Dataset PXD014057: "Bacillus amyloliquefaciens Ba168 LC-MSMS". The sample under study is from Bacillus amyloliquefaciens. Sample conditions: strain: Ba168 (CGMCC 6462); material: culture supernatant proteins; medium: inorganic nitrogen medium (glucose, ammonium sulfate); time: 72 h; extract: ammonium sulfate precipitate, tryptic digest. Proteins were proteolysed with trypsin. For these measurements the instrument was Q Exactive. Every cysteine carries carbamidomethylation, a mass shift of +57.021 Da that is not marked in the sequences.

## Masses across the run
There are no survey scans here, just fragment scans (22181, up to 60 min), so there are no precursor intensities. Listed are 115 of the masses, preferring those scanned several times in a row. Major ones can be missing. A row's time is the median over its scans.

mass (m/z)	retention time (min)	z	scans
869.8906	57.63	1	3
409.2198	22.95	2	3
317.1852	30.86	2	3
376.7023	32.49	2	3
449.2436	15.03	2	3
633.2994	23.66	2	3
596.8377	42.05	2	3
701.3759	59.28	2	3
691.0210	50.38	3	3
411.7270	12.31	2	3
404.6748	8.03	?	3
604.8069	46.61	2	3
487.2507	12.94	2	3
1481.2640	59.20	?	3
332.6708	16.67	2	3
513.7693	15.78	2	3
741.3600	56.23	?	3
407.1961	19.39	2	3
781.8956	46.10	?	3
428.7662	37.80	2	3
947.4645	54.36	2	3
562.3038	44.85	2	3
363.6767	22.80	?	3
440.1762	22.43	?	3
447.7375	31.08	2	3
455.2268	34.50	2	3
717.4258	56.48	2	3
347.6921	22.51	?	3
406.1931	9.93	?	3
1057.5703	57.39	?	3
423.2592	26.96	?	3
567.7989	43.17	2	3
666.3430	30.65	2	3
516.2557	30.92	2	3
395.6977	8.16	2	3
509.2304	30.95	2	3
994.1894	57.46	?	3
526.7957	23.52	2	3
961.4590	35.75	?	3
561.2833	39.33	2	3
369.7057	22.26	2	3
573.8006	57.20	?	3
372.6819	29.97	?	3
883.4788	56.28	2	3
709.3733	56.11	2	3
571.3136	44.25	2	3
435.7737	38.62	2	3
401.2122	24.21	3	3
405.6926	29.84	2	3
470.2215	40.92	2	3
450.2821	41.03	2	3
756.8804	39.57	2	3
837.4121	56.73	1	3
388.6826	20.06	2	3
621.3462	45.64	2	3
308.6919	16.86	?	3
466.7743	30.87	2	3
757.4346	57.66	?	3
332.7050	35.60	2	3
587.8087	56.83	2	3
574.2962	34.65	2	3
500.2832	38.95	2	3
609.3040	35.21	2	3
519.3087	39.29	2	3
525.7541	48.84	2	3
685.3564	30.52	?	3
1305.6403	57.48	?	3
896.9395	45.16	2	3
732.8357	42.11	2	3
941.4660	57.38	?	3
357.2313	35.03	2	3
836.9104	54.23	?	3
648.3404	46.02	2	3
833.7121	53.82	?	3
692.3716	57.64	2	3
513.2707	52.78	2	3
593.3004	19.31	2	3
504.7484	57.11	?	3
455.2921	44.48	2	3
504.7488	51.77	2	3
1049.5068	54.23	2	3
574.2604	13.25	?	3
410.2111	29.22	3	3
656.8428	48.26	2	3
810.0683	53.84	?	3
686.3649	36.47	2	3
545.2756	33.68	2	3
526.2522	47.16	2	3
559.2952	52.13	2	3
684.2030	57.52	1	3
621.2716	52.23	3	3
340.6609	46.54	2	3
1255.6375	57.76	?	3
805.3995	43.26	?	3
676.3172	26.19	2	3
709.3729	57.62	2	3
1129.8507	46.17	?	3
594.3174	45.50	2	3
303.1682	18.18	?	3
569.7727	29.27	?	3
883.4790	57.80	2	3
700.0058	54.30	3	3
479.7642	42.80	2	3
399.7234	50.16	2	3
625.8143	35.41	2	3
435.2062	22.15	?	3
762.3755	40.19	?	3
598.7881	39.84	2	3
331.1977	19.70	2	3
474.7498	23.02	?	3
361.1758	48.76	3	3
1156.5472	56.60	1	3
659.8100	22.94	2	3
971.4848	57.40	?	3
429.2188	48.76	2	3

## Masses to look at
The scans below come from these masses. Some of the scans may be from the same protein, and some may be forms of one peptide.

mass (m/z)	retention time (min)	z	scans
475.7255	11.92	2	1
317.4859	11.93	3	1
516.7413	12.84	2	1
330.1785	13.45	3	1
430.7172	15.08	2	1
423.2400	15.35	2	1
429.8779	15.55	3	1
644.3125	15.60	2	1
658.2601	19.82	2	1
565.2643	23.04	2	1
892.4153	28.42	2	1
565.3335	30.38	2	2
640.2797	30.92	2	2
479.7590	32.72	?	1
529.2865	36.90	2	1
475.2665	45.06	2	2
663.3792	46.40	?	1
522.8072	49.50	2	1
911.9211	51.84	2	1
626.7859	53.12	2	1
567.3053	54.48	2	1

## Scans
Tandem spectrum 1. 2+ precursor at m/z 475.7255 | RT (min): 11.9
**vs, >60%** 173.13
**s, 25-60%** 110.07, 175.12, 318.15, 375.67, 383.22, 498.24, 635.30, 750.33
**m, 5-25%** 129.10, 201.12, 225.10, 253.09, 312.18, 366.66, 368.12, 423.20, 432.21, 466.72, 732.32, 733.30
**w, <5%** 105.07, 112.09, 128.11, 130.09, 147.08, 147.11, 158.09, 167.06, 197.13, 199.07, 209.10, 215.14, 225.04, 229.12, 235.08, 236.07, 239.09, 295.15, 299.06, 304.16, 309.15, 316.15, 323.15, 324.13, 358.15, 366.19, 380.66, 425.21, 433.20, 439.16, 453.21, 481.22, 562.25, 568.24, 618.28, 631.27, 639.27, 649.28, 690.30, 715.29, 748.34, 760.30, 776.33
Sequences that fit:
1) SIDHDAHR, 99%
From: DNA-binding response regulator (resD, A0A0D7XQF7)
Fragment matches: imm. H at 110.07 | imm. R-NH3 at 112.09 | y1-NH3 at 158.09 | a2 at 173.13 | y1 at 175.12 | b2 at 201.12 | AH internal at 209.10 | DH-CO internal at 225.10 | ID internal at 229.12 | DH internal at 253.09 | y2-NH3 at 295.15 | y5-H2O²⁺ at 309.15 | y2 at 312.18 | b3 at 316.15 | y5²⁺ at 318.15 | HDA internal at 324.13 | y3-NH3 at 366.19 | y6-H2O²⁺ at 366.66 | DHD internal at 368.12 | y6²⁺ at 375.67 | y3 at 383.22 | y7-H2O²⁺ at 423.20 | a4 at 425.21 | y7²⁺ at 432.21 | DHDA internal at 439.16 | b4 at 453.21 | precursor-H2O²⁺ at 466.72 | y4-NH3 at 481.22 | y4 at 498.24 | b5 at 568.24 | y5-NH3 at 618.28 | y5 at 635.30 | b6 at 639.27 | y6-H2O at 732.32 | y6-NH3 at 733.30 | a7 at 748.34 | y6 at 750.33 | b7 at 776.33

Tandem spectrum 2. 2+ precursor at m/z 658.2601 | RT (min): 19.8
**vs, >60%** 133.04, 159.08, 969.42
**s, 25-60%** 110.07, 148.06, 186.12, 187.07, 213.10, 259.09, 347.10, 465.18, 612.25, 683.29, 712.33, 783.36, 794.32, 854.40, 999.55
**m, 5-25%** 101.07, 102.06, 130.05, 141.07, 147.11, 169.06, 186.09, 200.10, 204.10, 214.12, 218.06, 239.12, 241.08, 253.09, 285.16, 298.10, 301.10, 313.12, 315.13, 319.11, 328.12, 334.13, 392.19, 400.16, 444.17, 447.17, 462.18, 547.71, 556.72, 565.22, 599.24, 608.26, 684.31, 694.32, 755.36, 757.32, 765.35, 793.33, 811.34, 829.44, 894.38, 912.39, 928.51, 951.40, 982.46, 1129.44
Sequences that fit:
1) DACGTQAFHDHG, 99%
From: Delta-aminolevulinic acid dehydratase (hemB, A0AAP3YBU9)
Fragment matches: imm. Q at 101.07 | imm. H at 110.07 | imm. C(cam) at 133.04 | a2 at 159.08 | b2-H2O at 169.06 | b2 at 187.07 | QA internal at 200.10 | y2 at 213.10 | CG internal at 218.06 | HD internal at 253.09 | a3 at 319.11 | y3 at 328.12 | b3 at 347.10 | FHD internal at 400.16 | y4-H2O at 447.17 | y4 at 465.18 | y10-NH3²⁺ at 556.72 | y10²⁺ at 565.22 | y5 at 612.25 | y6 at 683.29 | y7-H2O at 793.33 | y7-NH3 at 794.32 | y7 at 811.34 | y8-H2O at 894.38 | y8 at 912.39 | y9-H2O at 951.40 | y9 at 969.42 | y10 at 1129.44

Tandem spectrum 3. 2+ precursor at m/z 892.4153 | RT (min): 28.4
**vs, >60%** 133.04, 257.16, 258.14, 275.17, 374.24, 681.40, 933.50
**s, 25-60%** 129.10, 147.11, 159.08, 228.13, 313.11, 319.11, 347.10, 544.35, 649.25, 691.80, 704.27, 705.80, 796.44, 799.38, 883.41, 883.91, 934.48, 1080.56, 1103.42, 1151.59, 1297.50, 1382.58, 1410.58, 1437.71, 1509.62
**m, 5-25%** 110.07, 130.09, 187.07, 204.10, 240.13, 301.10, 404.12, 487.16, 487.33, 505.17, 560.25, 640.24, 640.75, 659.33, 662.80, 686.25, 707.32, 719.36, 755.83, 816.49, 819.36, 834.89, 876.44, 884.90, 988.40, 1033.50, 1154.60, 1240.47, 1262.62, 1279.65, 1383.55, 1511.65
Against scan 2, this peptide measures about 468.31 Da heavier. Recurring here: that scan's b2 and b3. Shifted by that mass: scan 2's y2 to 681.40 (y6 here), y3 to 796.44 (y7 here), y4 to 933.50 (y8 here), y5 to 1080.56 (y9 here), y6 to 1151.59 (y10 here).
Sequences that fit:
1) DACGTQAFHDHGIVQK, 99%
From: Delta-aminolevulinic acid dehydratase (hemB, A0AAP3YBU9)
Fragment matches: imm. H at 110.07 | y1-H2O at 129.10 | y1-NH3 at 130.09 | imm. C(cam) at 133.04 | y1 at 147.11 | a2 at 159.08 | b2 at 187.07 | VQ internal at 228.13 | y2-H2O at 257.16 | y2-NH3 at 258.14 | y2 at 275.17 | a3 at 319.11 | b3 at 347.10 | y3 at 374.24 | b4 at 404.12 | b5-H2O at 487.16 | y4 at 487.33 | b5 at 505.17 | y5 at 544.35 | b12-H2O²⁺ at 640.24 | b12-NH3²⁺ at 640.75 | b12²⁺ at 649.25 | y6 at 681.40 | b7-H2O at 686.25 | b7 at 704.27 | b13²⁺ at 705.80 | y13²⁺ at 719.36 | y7 at 796.44 | y14²⁺ at 799.38 | b15²⁺ at 819.36 | y15²⁺ at 834.89 | precursor-H2O²⁺ at 883.41 | precursor-NH3²⁺ at 883.91 | y8 at 933.50 | b9 at 988.40 | y9 at 1080.56 | b10 at 1103.42 | y10 at 1151.59 | b11 at 1240.47 | y11-NH3 at 1262.62 | y11 at 1279.65 | b12 at 1297.50 | b13 at 1410.58 | y13 at 1437.71

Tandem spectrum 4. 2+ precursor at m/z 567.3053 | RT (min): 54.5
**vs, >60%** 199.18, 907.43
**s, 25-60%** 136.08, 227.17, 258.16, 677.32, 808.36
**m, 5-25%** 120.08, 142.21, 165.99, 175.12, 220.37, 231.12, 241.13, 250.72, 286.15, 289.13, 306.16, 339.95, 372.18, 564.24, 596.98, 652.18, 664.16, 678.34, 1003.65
Sequences that fit:
1) IIVMIEEMR, 99%
From: Tautomerase (BKP66_07155, A0A9Q3QI54)
Fragment matches: y1 at 175.12 | a2 at 199.18 | b2 at 227.17 | VM internal at 231.12 | y2-NH3 at 289.13 | y2 at 306.16 | IEE internal at 372.18 | y4 at 564.24 | y5 at 677.32 | y6 at 808.36 | y7 at 907.43

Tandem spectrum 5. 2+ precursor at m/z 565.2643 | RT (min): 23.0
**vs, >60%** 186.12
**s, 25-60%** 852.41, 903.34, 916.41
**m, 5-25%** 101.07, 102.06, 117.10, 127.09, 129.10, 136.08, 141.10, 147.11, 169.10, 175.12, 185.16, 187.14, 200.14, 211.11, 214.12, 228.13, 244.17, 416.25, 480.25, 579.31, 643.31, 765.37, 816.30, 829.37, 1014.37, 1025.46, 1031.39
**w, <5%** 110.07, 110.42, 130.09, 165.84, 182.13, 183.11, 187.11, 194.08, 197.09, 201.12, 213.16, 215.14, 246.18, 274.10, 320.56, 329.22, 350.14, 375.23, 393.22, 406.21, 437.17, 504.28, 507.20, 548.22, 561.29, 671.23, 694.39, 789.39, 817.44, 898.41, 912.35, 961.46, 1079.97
Sequences that fit:
1) NVSGEYSM[Oxidation]VK, 99%
From: Delta-aminolevulinic acid dehydratase (hemB, A0AAP3YBU9)
Fragment matches: imm. E at 102.06 | y1-H2O at 129.10 | y1-NH3 at 130.09 | imm. Y at 136.08 | y1 at 147.11 | a2 at 186.12 | b2-NH3 at 197.09 | b2 at 214.12 | y2 at 246.18 | SGE internal at 274.10 | y3-CH4SO at 329.22 | GEY internal at 350.14 | y3 at 393.22 | y4-CH4SO at 416.25 | SGEY internal at 437.17 | y4 at 480.25 | y5-CH4SO at 579.31 | y5 at 643.31 | y7-CH4SO at 765.37 | y7 at 829.37 | y8-CH4SO at 852.41 | y8-H2O at 898.41 | y8 at 916.41

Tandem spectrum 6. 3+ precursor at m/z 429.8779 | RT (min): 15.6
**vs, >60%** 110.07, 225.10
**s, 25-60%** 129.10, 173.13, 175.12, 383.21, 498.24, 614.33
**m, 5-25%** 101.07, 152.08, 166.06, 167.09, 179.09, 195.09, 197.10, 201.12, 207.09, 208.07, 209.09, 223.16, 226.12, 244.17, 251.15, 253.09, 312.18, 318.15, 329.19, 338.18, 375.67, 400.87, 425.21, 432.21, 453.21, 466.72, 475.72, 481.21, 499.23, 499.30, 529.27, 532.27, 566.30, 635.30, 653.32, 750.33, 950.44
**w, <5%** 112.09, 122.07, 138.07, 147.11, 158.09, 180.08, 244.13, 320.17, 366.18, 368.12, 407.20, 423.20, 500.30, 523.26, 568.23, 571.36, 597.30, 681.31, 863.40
Relative to scan 1, this peptide measures about 337.18 Da heavier. The peaks in common include scan 1's y2, y3, y4, y5, y5²⁺, y6, y6²⁺ and y7²⁺. Moved by the same mass: that scan's b3 to 653.32 (b6 here).
Sequences that fit:
1) SHLSIDHDAHR, 99%
From: DNA-binding response regulator (resD, A0A0D7XQF7)
Fragment matches: imm. H at 110.07 | imm. R-NH3 at 112.09 | y1-NH3 at 158.09 | LS-CO internal at 173.13 | y1 at 175.12 | a2 at 197.10 | LS internal at 201.12 | b2-H2O at 207.09 | HL-CO internal at 223.16 | b2 at 225.10 | HL internal at 251.15 | DH internal at 253.09 | y2 at 312.18 | y5²⁺ at 318.15 | b3-H2O at 320.17 | b3 at 338.18 | DHD internal at 368.12 | y6²⁺ at 375.67 | y3 at 383.21 | y10³⁺ at 400.87 | b4-H2O at 407.20 | y7-H2O²⁺ at 423.20 | b4 at 425.21 | y7²⁺ at 432.21 | b8²⁺ at 453.21 | y8-H2O²⁺ at 466.72 | y8²⁺ at 475.72 | y4-NH3 at 481.21 | y4 at 498.24 | y9-H2O²⁺ at 523.26 | y9²⁺ at 532.27 | y5 at 635.30 | b6 at 653.32 | y6 at 750.33 | y7 at 863.40 | y8 at 950.44

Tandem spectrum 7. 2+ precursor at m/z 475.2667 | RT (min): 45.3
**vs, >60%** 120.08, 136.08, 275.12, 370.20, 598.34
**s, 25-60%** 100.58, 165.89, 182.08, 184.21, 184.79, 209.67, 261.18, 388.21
Sequences that fit:
1) HHLPLVAY, 98%
From: Delta-aminolevulinic acid dehydratase (hemB, A0AAP3YBU9)
Fragment matches: imm. Y at 136.08 | y1 at 182.08 | b2 at 275.12 | b3-H2O at 370.20 | b3 at 388.21 | b5 at 598.34

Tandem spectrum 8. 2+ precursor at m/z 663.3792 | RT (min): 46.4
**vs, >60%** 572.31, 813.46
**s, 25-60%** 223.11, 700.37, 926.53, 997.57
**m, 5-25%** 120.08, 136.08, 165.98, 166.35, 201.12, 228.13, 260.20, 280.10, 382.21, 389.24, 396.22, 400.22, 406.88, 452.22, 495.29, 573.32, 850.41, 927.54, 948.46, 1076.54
Sequences that fit:
1) AGVTAIIQPGGSVR, 90%
From: Bifunctional purine biosynthesis protein PurH (purH, D4PBI1)
Fragment matches: VT internal at 201.12 | b3 at 228.13 | b5-H2O at 382.21 | IQPG internal at 396.22 | b5 at 400.22 | b6-H2O at 495.29 | y6 at 572.31 | y7 at 700.37 | y8 at 813.46 | y9 at 926.53 | y10 at 997.57

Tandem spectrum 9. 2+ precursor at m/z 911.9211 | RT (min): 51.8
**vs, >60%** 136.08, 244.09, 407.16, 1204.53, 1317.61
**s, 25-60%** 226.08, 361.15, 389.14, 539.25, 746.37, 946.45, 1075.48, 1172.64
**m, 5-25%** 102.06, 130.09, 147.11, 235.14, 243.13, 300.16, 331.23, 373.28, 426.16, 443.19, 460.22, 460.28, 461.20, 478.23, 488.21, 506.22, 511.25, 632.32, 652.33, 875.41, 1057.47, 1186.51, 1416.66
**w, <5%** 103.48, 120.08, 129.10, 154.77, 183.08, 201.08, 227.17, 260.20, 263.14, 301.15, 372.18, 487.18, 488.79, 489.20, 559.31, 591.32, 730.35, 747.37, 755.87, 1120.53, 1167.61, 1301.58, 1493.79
Sequences that fit:
1) ENYVIEEAENGDEAIK, 99%
From: DNA-binding response regulator (resD, A0A0D7XQF7)
Fragment matches: a1 at 102.06 | y1-H2O at 129.10 | y1-NH3 at 130.09 | imm. Y at 136.08 | y1 at 147.11 | EA-H2O internal at 183.08 | EA internal at 201.08 | b2-H2O at 226.08 | YV-CO internal at 235.14 | IE internal at 243.13 | b2 at 244.09 | y2 at 260.20 | YV internal at 263.14 | y3 at 331.23 | IEE internal at 372.18 | b3-H2O at 389.14 | b3 at 407.16 | y4 at 460.28 | a4 at 478.23 | b4-H2O at 488.21 | b4-NH3 at 489.20 | b4 at 506.22 | y6 at 632.32 | y7 at 746.37 | y8 at 875.41 | y9 at 946.45 | y10-H2O at 1057.47 | y10 at 1075.48 | y11-H2O at 1186.51 | y11 at 1204.53 | y12 at 1317.61

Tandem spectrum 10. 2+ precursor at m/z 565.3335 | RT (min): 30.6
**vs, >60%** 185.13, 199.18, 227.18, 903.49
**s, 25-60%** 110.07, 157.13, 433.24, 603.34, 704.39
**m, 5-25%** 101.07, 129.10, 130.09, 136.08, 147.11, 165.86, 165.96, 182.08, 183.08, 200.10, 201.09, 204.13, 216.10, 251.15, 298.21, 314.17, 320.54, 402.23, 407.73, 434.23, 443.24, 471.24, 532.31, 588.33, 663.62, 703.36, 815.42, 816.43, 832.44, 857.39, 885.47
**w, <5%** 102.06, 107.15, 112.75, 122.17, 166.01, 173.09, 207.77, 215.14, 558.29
Sequences that fit:
1) LLAQTAVSQAK, 99%
From: Delta-aminolevulinic acid dehydratase (hemB, A0AAP3YBU9)
Fragment matches: imm. Q at 101.07 | y1-H2O at 129.10 | y1-NH3 at 130.09 | y1 at 147.11 | LA-CO internal at 157.13 | TA internal at 173.09 | LA internal at 185.13 | a2 at 199.18 | AQ internal at 200.10 | SQ internal at 216.10 | b2 at 227.18 | b3 at 298.21 | y8-H2O²⁺ at 407.73 | y4 at 433.24 | y9-H2O²⁺ at 443.24 | y5 at 532.31 | y6 at 603.34 | y7 at 704.39 | y8-NH3 at 815.42 | y8 at 832.44 | y9-H2O at 885.47 | y9 at 903.49

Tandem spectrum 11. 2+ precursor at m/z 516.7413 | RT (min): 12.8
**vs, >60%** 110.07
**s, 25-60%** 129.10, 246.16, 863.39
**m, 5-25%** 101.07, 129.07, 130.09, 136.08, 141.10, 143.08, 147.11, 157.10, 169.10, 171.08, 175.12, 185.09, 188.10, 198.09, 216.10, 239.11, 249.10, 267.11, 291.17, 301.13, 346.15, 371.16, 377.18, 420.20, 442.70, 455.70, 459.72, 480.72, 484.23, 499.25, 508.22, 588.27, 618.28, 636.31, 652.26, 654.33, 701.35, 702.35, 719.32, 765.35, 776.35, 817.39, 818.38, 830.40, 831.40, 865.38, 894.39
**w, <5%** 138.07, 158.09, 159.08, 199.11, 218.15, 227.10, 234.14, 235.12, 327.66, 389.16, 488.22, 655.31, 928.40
Sequences that fit:
1) NTYHPEGSK, 99%
From: Feruloyl esterase (A0A1B1WA14)
Fragment matches: imm. H at 110.07 | y1-H2O at 129.10 | y1-NH3 at 130.09 | imm. Y at 136.08 | y1 at 147.11 | a2 at 188.10 | b2-H2O at 198.09 | b2 at 216.10 | y2 at 234.14 | y3 at 291.17 | y6²⁺ at 327.66 | PEGS internal at 371.16 | y4 at 420.20 | y8²⁺ at 459.72 | y5-H2O at 499.25 | precursor-NH3²⁺ at 508.22 | y6-H2O at 636.31 | y6 at 654.33 | y7 at 817.39

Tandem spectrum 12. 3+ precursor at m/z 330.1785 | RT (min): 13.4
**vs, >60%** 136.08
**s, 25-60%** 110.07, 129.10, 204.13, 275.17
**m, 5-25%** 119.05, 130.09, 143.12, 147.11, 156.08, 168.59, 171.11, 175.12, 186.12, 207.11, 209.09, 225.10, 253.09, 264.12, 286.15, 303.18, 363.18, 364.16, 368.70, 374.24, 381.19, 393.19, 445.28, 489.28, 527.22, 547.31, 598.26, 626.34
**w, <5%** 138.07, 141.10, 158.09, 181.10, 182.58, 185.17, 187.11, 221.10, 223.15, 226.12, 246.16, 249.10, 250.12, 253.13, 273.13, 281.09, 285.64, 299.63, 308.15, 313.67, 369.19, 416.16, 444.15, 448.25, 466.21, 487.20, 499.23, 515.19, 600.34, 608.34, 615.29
Sequences that fit:
1) KDHYAVAGK, 99%
From: Tautomerase (BKP66_07155, A0A9Q3QI54)
Fragment matches: imm. H at 110.07 | y1-H2O at 129.10 | y1-NH3 at 130.09 | imm. Y at 136.08 | AV-CO internal at 143.12 | y1 at 147.11 | AV internal at 171.11 | b3-NH3²⁺ at 182.58 | y2-H2O at 186.12 | y2-NH3 at 187.11 | y2 at 204.13 | DH-CO internal at 225.10 | b2-H2O at 226.12 | DH internal at 253.09 | b4-NH3²⁺ at 264.12 | y3 at 275.17 | b5-NH3²⁺ at 299.63 | b5²⁺ at 308.15 | b3-H2O at 363.18 | b3-NH3 at 364.16 | y4 at 374.24 | b3 at 381.19 | DHY internal at 416.16 | y5 at 445.28 | DHYA internal at 487.20 | b4-NH3 at 527.22 | b5-NH3 at 598.26 | y6 at 608.34 | b5 at 615.29

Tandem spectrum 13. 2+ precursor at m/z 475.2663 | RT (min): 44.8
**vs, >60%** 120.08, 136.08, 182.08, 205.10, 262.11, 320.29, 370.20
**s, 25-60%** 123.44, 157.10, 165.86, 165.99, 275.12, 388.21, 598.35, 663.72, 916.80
Same precursor as scan 7. Shared peaks include that scan's b2, b3, b5 and y1.
Sequences that fit:
1) HHLPLVAY, 98%
From: Delta-aminolevulinic acid dehydratase (hemB, A0AAP3YBU9)
Fragment matches: imm. Y at 136.08 | y1 at 182.08 | b2 at 275.12 | b3-H2O at 370.20 | b3 at 388.21 | b5 at 598.35

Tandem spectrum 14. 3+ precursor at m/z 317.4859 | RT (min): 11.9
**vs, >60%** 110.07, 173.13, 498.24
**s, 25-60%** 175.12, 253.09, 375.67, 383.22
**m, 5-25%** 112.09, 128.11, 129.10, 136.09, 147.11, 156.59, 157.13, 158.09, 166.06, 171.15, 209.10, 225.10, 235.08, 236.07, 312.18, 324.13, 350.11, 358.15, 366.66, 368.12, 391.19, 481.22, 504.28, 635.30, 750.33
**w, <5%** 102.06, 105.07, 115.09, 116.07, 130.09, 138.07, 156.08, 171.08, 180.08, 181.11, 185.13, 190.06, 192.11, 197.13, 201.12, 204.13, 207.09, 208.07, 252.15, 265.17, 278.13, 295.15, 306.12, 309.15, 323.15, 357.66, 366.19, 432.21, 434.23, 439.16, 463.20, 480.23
The same neutral mass as scan 1, in a different charge state and at about the same time. The peaks in common include scan 1's y1, y2, y3, y4, y5, y6, y6²⁺ and y7²⁺.
Sequences that fit:
1) SIDHDAHR, 99%
From: DNA-binding response regulator (resD, A0A0D7XQF7)
Fragment matches: imm. H at 110.07 | imm. R-NH3 at 112.09 | y2²⁺ at 156.59 | y1-NH3 at 158.09 | a2 at 173.13 | y1 at 175.12 | AH-CO internal at 181.11 | y3²⁺ at 192.11 | b2 at 201.12 | AH internal at 209.10 | DH-CO internal at 225.10 | DH internal at 253.09 | y2-NH3 at 295.15 | y5-H2O²⁺ at 309.15 | y2 at 312.18 | HDA internal at 324.13 | y3-NH3 at 366.19 | y6-H2O²⁺ at 366.66 | DHD internal at 368.12 | y6²⁺ at 375.67 | y3 at 383.22 | y7²⁺ at 432.21 | DHDA internal at 439.16 | y4-H2O at 480.23 | y4-NH3 at 481.22 | y4 at 498.24 | y5 at 635.30 | y6 at 750.33

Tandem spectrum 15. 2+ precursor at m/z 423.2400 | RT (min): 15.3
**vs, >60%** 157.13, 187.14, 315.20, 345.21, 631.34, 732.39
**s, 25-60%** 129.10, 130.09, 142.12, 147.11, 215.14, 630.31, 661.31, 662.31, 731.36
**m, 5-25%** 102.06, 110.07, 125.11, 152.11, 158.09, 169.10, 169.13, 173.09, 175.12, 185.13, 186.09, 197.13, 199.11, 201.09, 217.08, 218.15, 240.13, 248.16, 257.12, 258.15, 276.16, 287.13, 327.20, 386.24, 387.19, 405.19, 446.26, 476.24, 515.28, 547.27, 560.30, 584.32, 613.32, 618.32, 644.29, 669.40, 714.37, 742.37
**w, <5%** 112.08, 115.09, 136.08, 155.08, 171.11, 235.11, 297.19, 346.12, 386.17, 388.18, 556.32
Sequences that fit:
1) LTANTPTK, 99%
From: DNA-binding response regulator (resD, A0A0D7XQF7)
Fragment matches: y1-H2O at 129.10 | y1-NH3 at 130.09 | y1 at 147.11 | a2 at 187.14 | b2-H2O at 197.13 | b2 at 215.14 | y2 at 248.16 | TAN internal at 287.13 | y3-H2O at 327.20 | y3 at 345.21 | TANT internal at 388.18 | y4 at 446.26 | y5 at 560.30 | y6-H2O at 613.32 | y6 at 631.34 | y7-H2O at 714.37 | y7 at 732.39

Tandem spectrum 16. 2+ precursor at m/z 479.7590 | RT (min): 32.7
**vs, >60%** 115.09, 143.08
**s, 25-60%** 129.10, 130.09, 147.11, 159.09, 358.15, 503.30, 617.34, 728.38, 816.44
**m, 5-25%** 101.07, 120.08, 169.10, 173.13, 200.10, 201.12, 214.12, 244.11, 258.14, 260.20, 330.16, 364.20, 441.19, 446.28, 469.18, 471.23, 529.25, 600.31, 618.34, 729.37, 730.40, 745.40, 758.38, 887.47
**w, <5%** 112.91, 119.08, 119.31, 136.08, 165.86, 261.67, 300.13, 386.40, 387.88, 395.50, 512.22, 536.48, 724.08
Sequences that fit:
1) AAAQNGWIK, 99%
From: Delta-aminolevulinic acid dehydratase (hemB, A0AAP3YBU9)
Fragment matches: imm. Q at 101.07 | a2 at 115.09 | y1-H2O at 129.10 | y1-NH3 at 130.09 | b2 at 143.08 | y1 at 147.11 | imm. W at 159.09 | AQ internal at 200.10 | b3 at 214.12 | GW internal at 244.11 | y2 at 260.20 | NGW internal at 358.15 | y3 at 446.28 | NGWI internal at 471.23 | y4 at 503.30 | y5-NH3 at 600.31 | y5 at 617.34 | y6-NH3 at 728.38 | y6 at 745.40 | y7 at 816.44 | y8 at 887.47

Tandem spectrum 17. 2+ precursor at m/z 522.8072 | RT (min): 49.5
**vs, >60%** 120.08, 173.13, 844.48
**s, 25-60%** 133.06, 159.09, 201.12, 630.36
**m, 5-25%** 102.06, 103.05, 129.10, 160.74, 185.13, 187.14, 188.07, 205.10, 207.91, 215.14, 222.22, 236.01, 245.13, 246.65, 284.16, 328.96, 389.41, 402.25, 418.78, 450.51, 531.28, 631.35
Sequences that fit:
1) TVTLVEIGGR, 85%
From: Urease subunit beta (ureB, A0AAP7N7H3)
Fragment matches: imm. E at 102.06 | a2 at 173.13 | b2 at 201.12 | b3-H2O at 284.16 | y4 at 402.25 | y5 at 531.28 | y6 at 630.36 | y8 at 844.48

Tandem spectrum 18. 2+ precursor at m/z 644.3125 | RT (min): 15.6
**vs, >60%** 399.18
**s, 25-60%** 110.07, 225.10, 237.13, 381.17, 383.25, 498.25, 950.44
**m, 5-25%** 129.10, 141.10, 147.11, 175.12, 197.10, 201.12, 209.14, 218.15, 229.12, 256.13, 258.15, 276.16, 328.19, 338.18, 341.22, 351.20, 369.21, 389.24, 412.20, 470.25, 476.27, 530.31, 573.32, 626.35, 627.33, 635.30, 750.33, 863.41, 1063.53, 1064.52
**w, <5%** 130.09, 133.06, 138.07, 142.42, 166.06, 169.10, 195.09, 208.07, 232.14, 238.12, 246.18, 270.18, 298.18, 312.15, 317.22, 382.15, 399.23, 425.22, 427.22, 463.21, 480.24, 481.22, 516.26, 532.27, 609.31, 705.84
Same neutral mass as scan 6, in a different charge state and at about the same time. Shared peaks include scan 6's b4, y1, y4, y5, y6, y7, y8 and y9²⁺.
Sequences that fit:
1) SHLSIDHDAHR, 99%
From: DNA-binding response regulator (resD, A0A0D7XQF7)
Fragment matches: imm. H at 110.07 | y1 at 175.12 | a2 at 197.10 | b2 at 225.10 | b3 at 338.18 | b4 at 425.22 | y4-NH3 at 481.22 | y4 at 498.25 | y9²⁺ at 532.27 | y5 at 635.30 | y6 at 750.33 | y7 at 863.41 | y8 at 950.44 | y9 at 1063.53

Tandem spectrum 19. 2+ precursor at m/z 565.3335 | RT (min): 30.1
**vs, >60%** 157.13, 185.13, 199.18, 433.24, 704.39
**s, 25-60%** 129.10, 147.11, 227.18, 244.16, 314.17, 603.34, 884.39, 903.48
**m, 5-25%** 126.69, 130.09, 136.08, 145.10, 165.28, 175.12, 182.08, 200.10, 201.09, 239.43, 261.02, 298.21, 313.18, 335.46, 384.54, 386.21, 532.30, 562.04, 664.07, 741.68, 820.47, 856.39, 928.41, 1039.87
Same precursor as scan 10. The peaks in common include that scan's b2, b3, y1, y4, y5, y6, y7 and y9.
Sequences that fit:
1) LLAQTAVSQAK, 99%
From: Delta-aminolevulinic acid dehydratase (hemB, A0AAP3YBU9)
Fragment matches: y1-H2O at 129.10 | y1-NH3 at 130.09 | y1 at 147.11 | LA-CO internal at 157.13 | LA internal at 185.13 | a2 at 199.18 | AQ internal at 200.10 | b2 at 227.18 | b3 at 298.21 | LAQ internal at 313.18 | y4 at 433.24 | y5 at 532.30 | y6 at 603.34 | y7 at 704.39 | y9 at 903.48

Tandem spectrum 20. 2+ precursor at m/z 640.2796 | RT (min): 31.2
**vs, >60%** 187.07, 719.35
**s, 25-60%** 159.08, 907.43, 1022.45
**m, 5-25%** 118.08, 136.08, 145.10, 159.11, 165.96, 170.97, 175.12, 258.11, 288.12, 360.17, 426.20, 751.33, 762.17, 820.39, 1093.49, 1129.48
Sequences that fit:
1) DAADSTPQFGDR, 99%
From: Delta-aminolevulinic acid dehydratase (hemB, A0AAP3YBU9)
Fragment matches: a2 at 159.08 | y1 at 175.12 | b2 at 187.07 | b3 at 258.11 | y6²⁺ at 360.17 | y6 at 719.35 | y7 at 820.39 | y8 at 907.43 | y9 at 1022.45 | y10 at 1093.49

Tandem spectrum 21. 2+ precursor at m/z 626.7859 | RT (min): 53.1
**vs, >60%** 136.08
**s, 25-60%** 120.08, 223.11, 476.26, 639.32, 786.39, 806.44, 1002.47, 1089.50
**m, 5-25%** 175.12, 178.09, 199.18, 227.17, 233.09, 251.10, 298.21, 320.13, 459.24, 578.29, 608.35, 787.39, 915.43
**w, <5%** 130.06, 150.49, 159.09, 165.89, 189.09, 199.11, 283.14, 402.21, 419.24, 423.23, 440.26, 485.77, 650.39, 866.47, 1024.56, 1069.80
Sequences that fit:
1) YSSEFYGPFR, 99%
From: Delta-aminolevulinic acid dehydratase (hemB, A0AAP3YBU9)
Fragment matches: imm. F at 120.08 | imm. Y at 136.08 | y1 at 175.12 | a2 at 223.11 | b2-H2O at 233.09 | b2 at 251.10 | b3-H2O at 320.13 | y3-NH3 at 402.21 | y3 at 419.24 | y4-NH3 at 459.24 | y4 at 476.26 | y5 at 639.32 | y6 at 786.39 | y7 at 915.43 | y8 at 1002.47 | y9 at 1089.50

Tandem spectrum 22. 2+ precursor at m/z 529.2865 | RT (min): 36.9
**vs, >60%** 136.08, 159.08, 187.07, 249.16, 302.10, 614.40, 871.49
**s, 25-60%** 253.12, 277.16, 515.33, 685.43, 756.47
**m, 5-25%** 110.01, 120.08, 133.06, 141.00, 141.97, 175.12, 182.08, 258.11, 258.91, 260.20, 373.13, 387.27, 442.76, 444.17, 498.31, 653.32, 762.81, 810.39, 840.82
Sequences that fit:
1) DADAAVQIVR, 99%
From: Bifunctional purine biosynthesis protein PurH (purH, D4PBI1)
Fragment matches: a2 at 159.08 | y1 at 175.12 | b2 at 187.07 | ADA internal at 258.11 | b3 at 302.10 | b4 at 373.13 | y3 at 387.27 | b5 at 444.17 | y4 at 515.33 | y5 at 614.40 | y6 at 685.43 | y7 at 756.47 | y8 at 871.49

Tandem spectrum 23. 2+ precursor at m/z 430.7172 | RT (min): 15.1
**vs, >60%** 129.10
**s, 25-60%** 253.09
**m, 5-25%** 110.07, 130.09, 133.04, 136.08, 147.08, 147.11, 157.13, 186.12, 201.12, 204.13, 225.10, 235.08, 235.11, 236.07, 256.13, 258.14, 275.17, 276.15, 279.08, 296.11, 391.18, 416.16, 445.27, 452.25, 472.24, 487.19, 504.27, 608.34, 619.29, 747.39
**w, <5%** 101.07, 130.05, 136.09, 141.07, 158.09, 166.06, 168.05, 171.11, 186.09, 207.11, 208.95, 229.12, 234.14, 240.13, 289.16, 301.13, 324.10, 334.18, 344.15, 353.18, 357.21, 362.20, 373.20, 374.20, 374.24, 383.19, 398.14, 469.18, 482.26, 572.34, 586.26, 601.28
Compared with scan 12, this peptide measures about 128.09 Da lighter. Recurring here: scan 12's y1, y2, y3, y4, y5 and y6. Moved by the same mass: that scan's b3 to 253.09 (b2 here), b5 to 487.19 (b4 here).
Sequences that fit:
1) DHYAVAGK, 99%
From: Tautomerase (BKP66_07155, A0A9Q3QI54)
Fragment matches: imm. H at 110.07 | y1-H2O at 129.10 | y1-NH3 at 130.09 | imm. Y at 136.08 | y1 at 147.11 | AV internal at 171.11 | y2-H2O at 186.12 | y2 at 204.13 | YA-CO internal at 207.11 | a2 at 225.10 | b2-H2O at 235.08 | YA internal at 235.11 | b2 at 253.09 | y3-NH3 at 258.14 | y3 at 275.17 | HY internal at 301.13 | YAV internal at 334.18 | y4-NH3 at 357.21 | y7²⁺ at 373.20 | y4 at 374.24 | b3-H2O at 398.14 | b3 at 416.16 | y5 at 445.27 | b4-H2O at 469.18 | b4 at 487.19 | b5 at 586.26 | y6 at 608.34

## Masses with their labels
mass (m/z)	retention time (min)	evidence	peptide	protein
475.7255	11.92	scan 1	SIDHDAHR	resD
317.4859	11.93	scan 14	SIDHDAHR	resD
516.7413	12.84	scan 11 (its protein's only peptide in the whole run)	NTYHPEGSK	Feruloyl esterase (A0A1B1WA14) (rests on one peptide)
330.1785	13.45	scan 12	KDHYAVAGK	Tautomerase (A0A9Q3QI54)
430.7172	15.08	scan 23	DHYAVAGK	Tautomerase (A0A9Q3QI54)
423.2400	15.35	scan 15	LTANTPTK	resD
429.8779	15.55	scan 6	SHLSIDHDAHR	resD
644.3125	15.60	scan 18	SHLSIDHDAHR	resD
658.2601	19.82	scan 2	DACGTQAFHDHG	hemB
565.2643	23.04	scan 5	NVSGEYSM[Oxidation]VK	hemB
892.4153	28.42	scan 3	DACGTQAFHDHGIVQK	hemB
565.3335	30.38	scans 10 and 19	LLAQTAVSQAK	hemB
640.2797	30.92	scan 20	DAADSTPQFGDR	hemB
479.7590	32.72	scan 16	AAAQNGWIK	hemB
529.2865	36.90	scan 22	DADAAVQIVR	purH
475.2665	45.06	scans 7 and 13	HHLPLVAY	hemB
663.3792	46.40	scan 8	AGVTAIIQPGGSVR	purH
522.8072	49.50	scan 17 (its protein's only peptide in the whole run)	TVTLVEIGGR	ureB (rests on one peptide)
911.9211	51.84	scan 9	ENYVIEEAENGDEAIK	resD
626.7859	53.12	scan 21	YSSEFYGPFR	hemB
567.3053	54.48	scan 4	IIVMIEEMR	Tautomerase (A0A9Q3QI54)

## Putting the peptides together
- Scans 1, 6, 9, 14, 15 and 18: 4 peptides of DNA-binding response regulator (resD, A0A0D7XQF7). These scans cover residues 29-44, 130-137 and 143-153 of its 240 residues.
- Scans 2, 3, 5, 7, 10, 13, 16, 19, 20 and 21: 8 peptides of Delta-aminolevulinic acid dehydratase (hemB, A0AAP3YBU9). These scans cover residues 86-101, 146-156, 196-217 and 264-290 of its 324 residues.
- Scans 4, 12 and 23: 3 peptides of Tautomerase (BKP66_07155, A0A9Q3QI54). These scans cover residues 39-56 of its 62 residues.
- Scans 8 and 22: 2 peptides of Bifunctional purine biosynthesis protein PurH (purH, D4PBI1). These scans cover residues 254-263 and 474-487 of its 512 residues.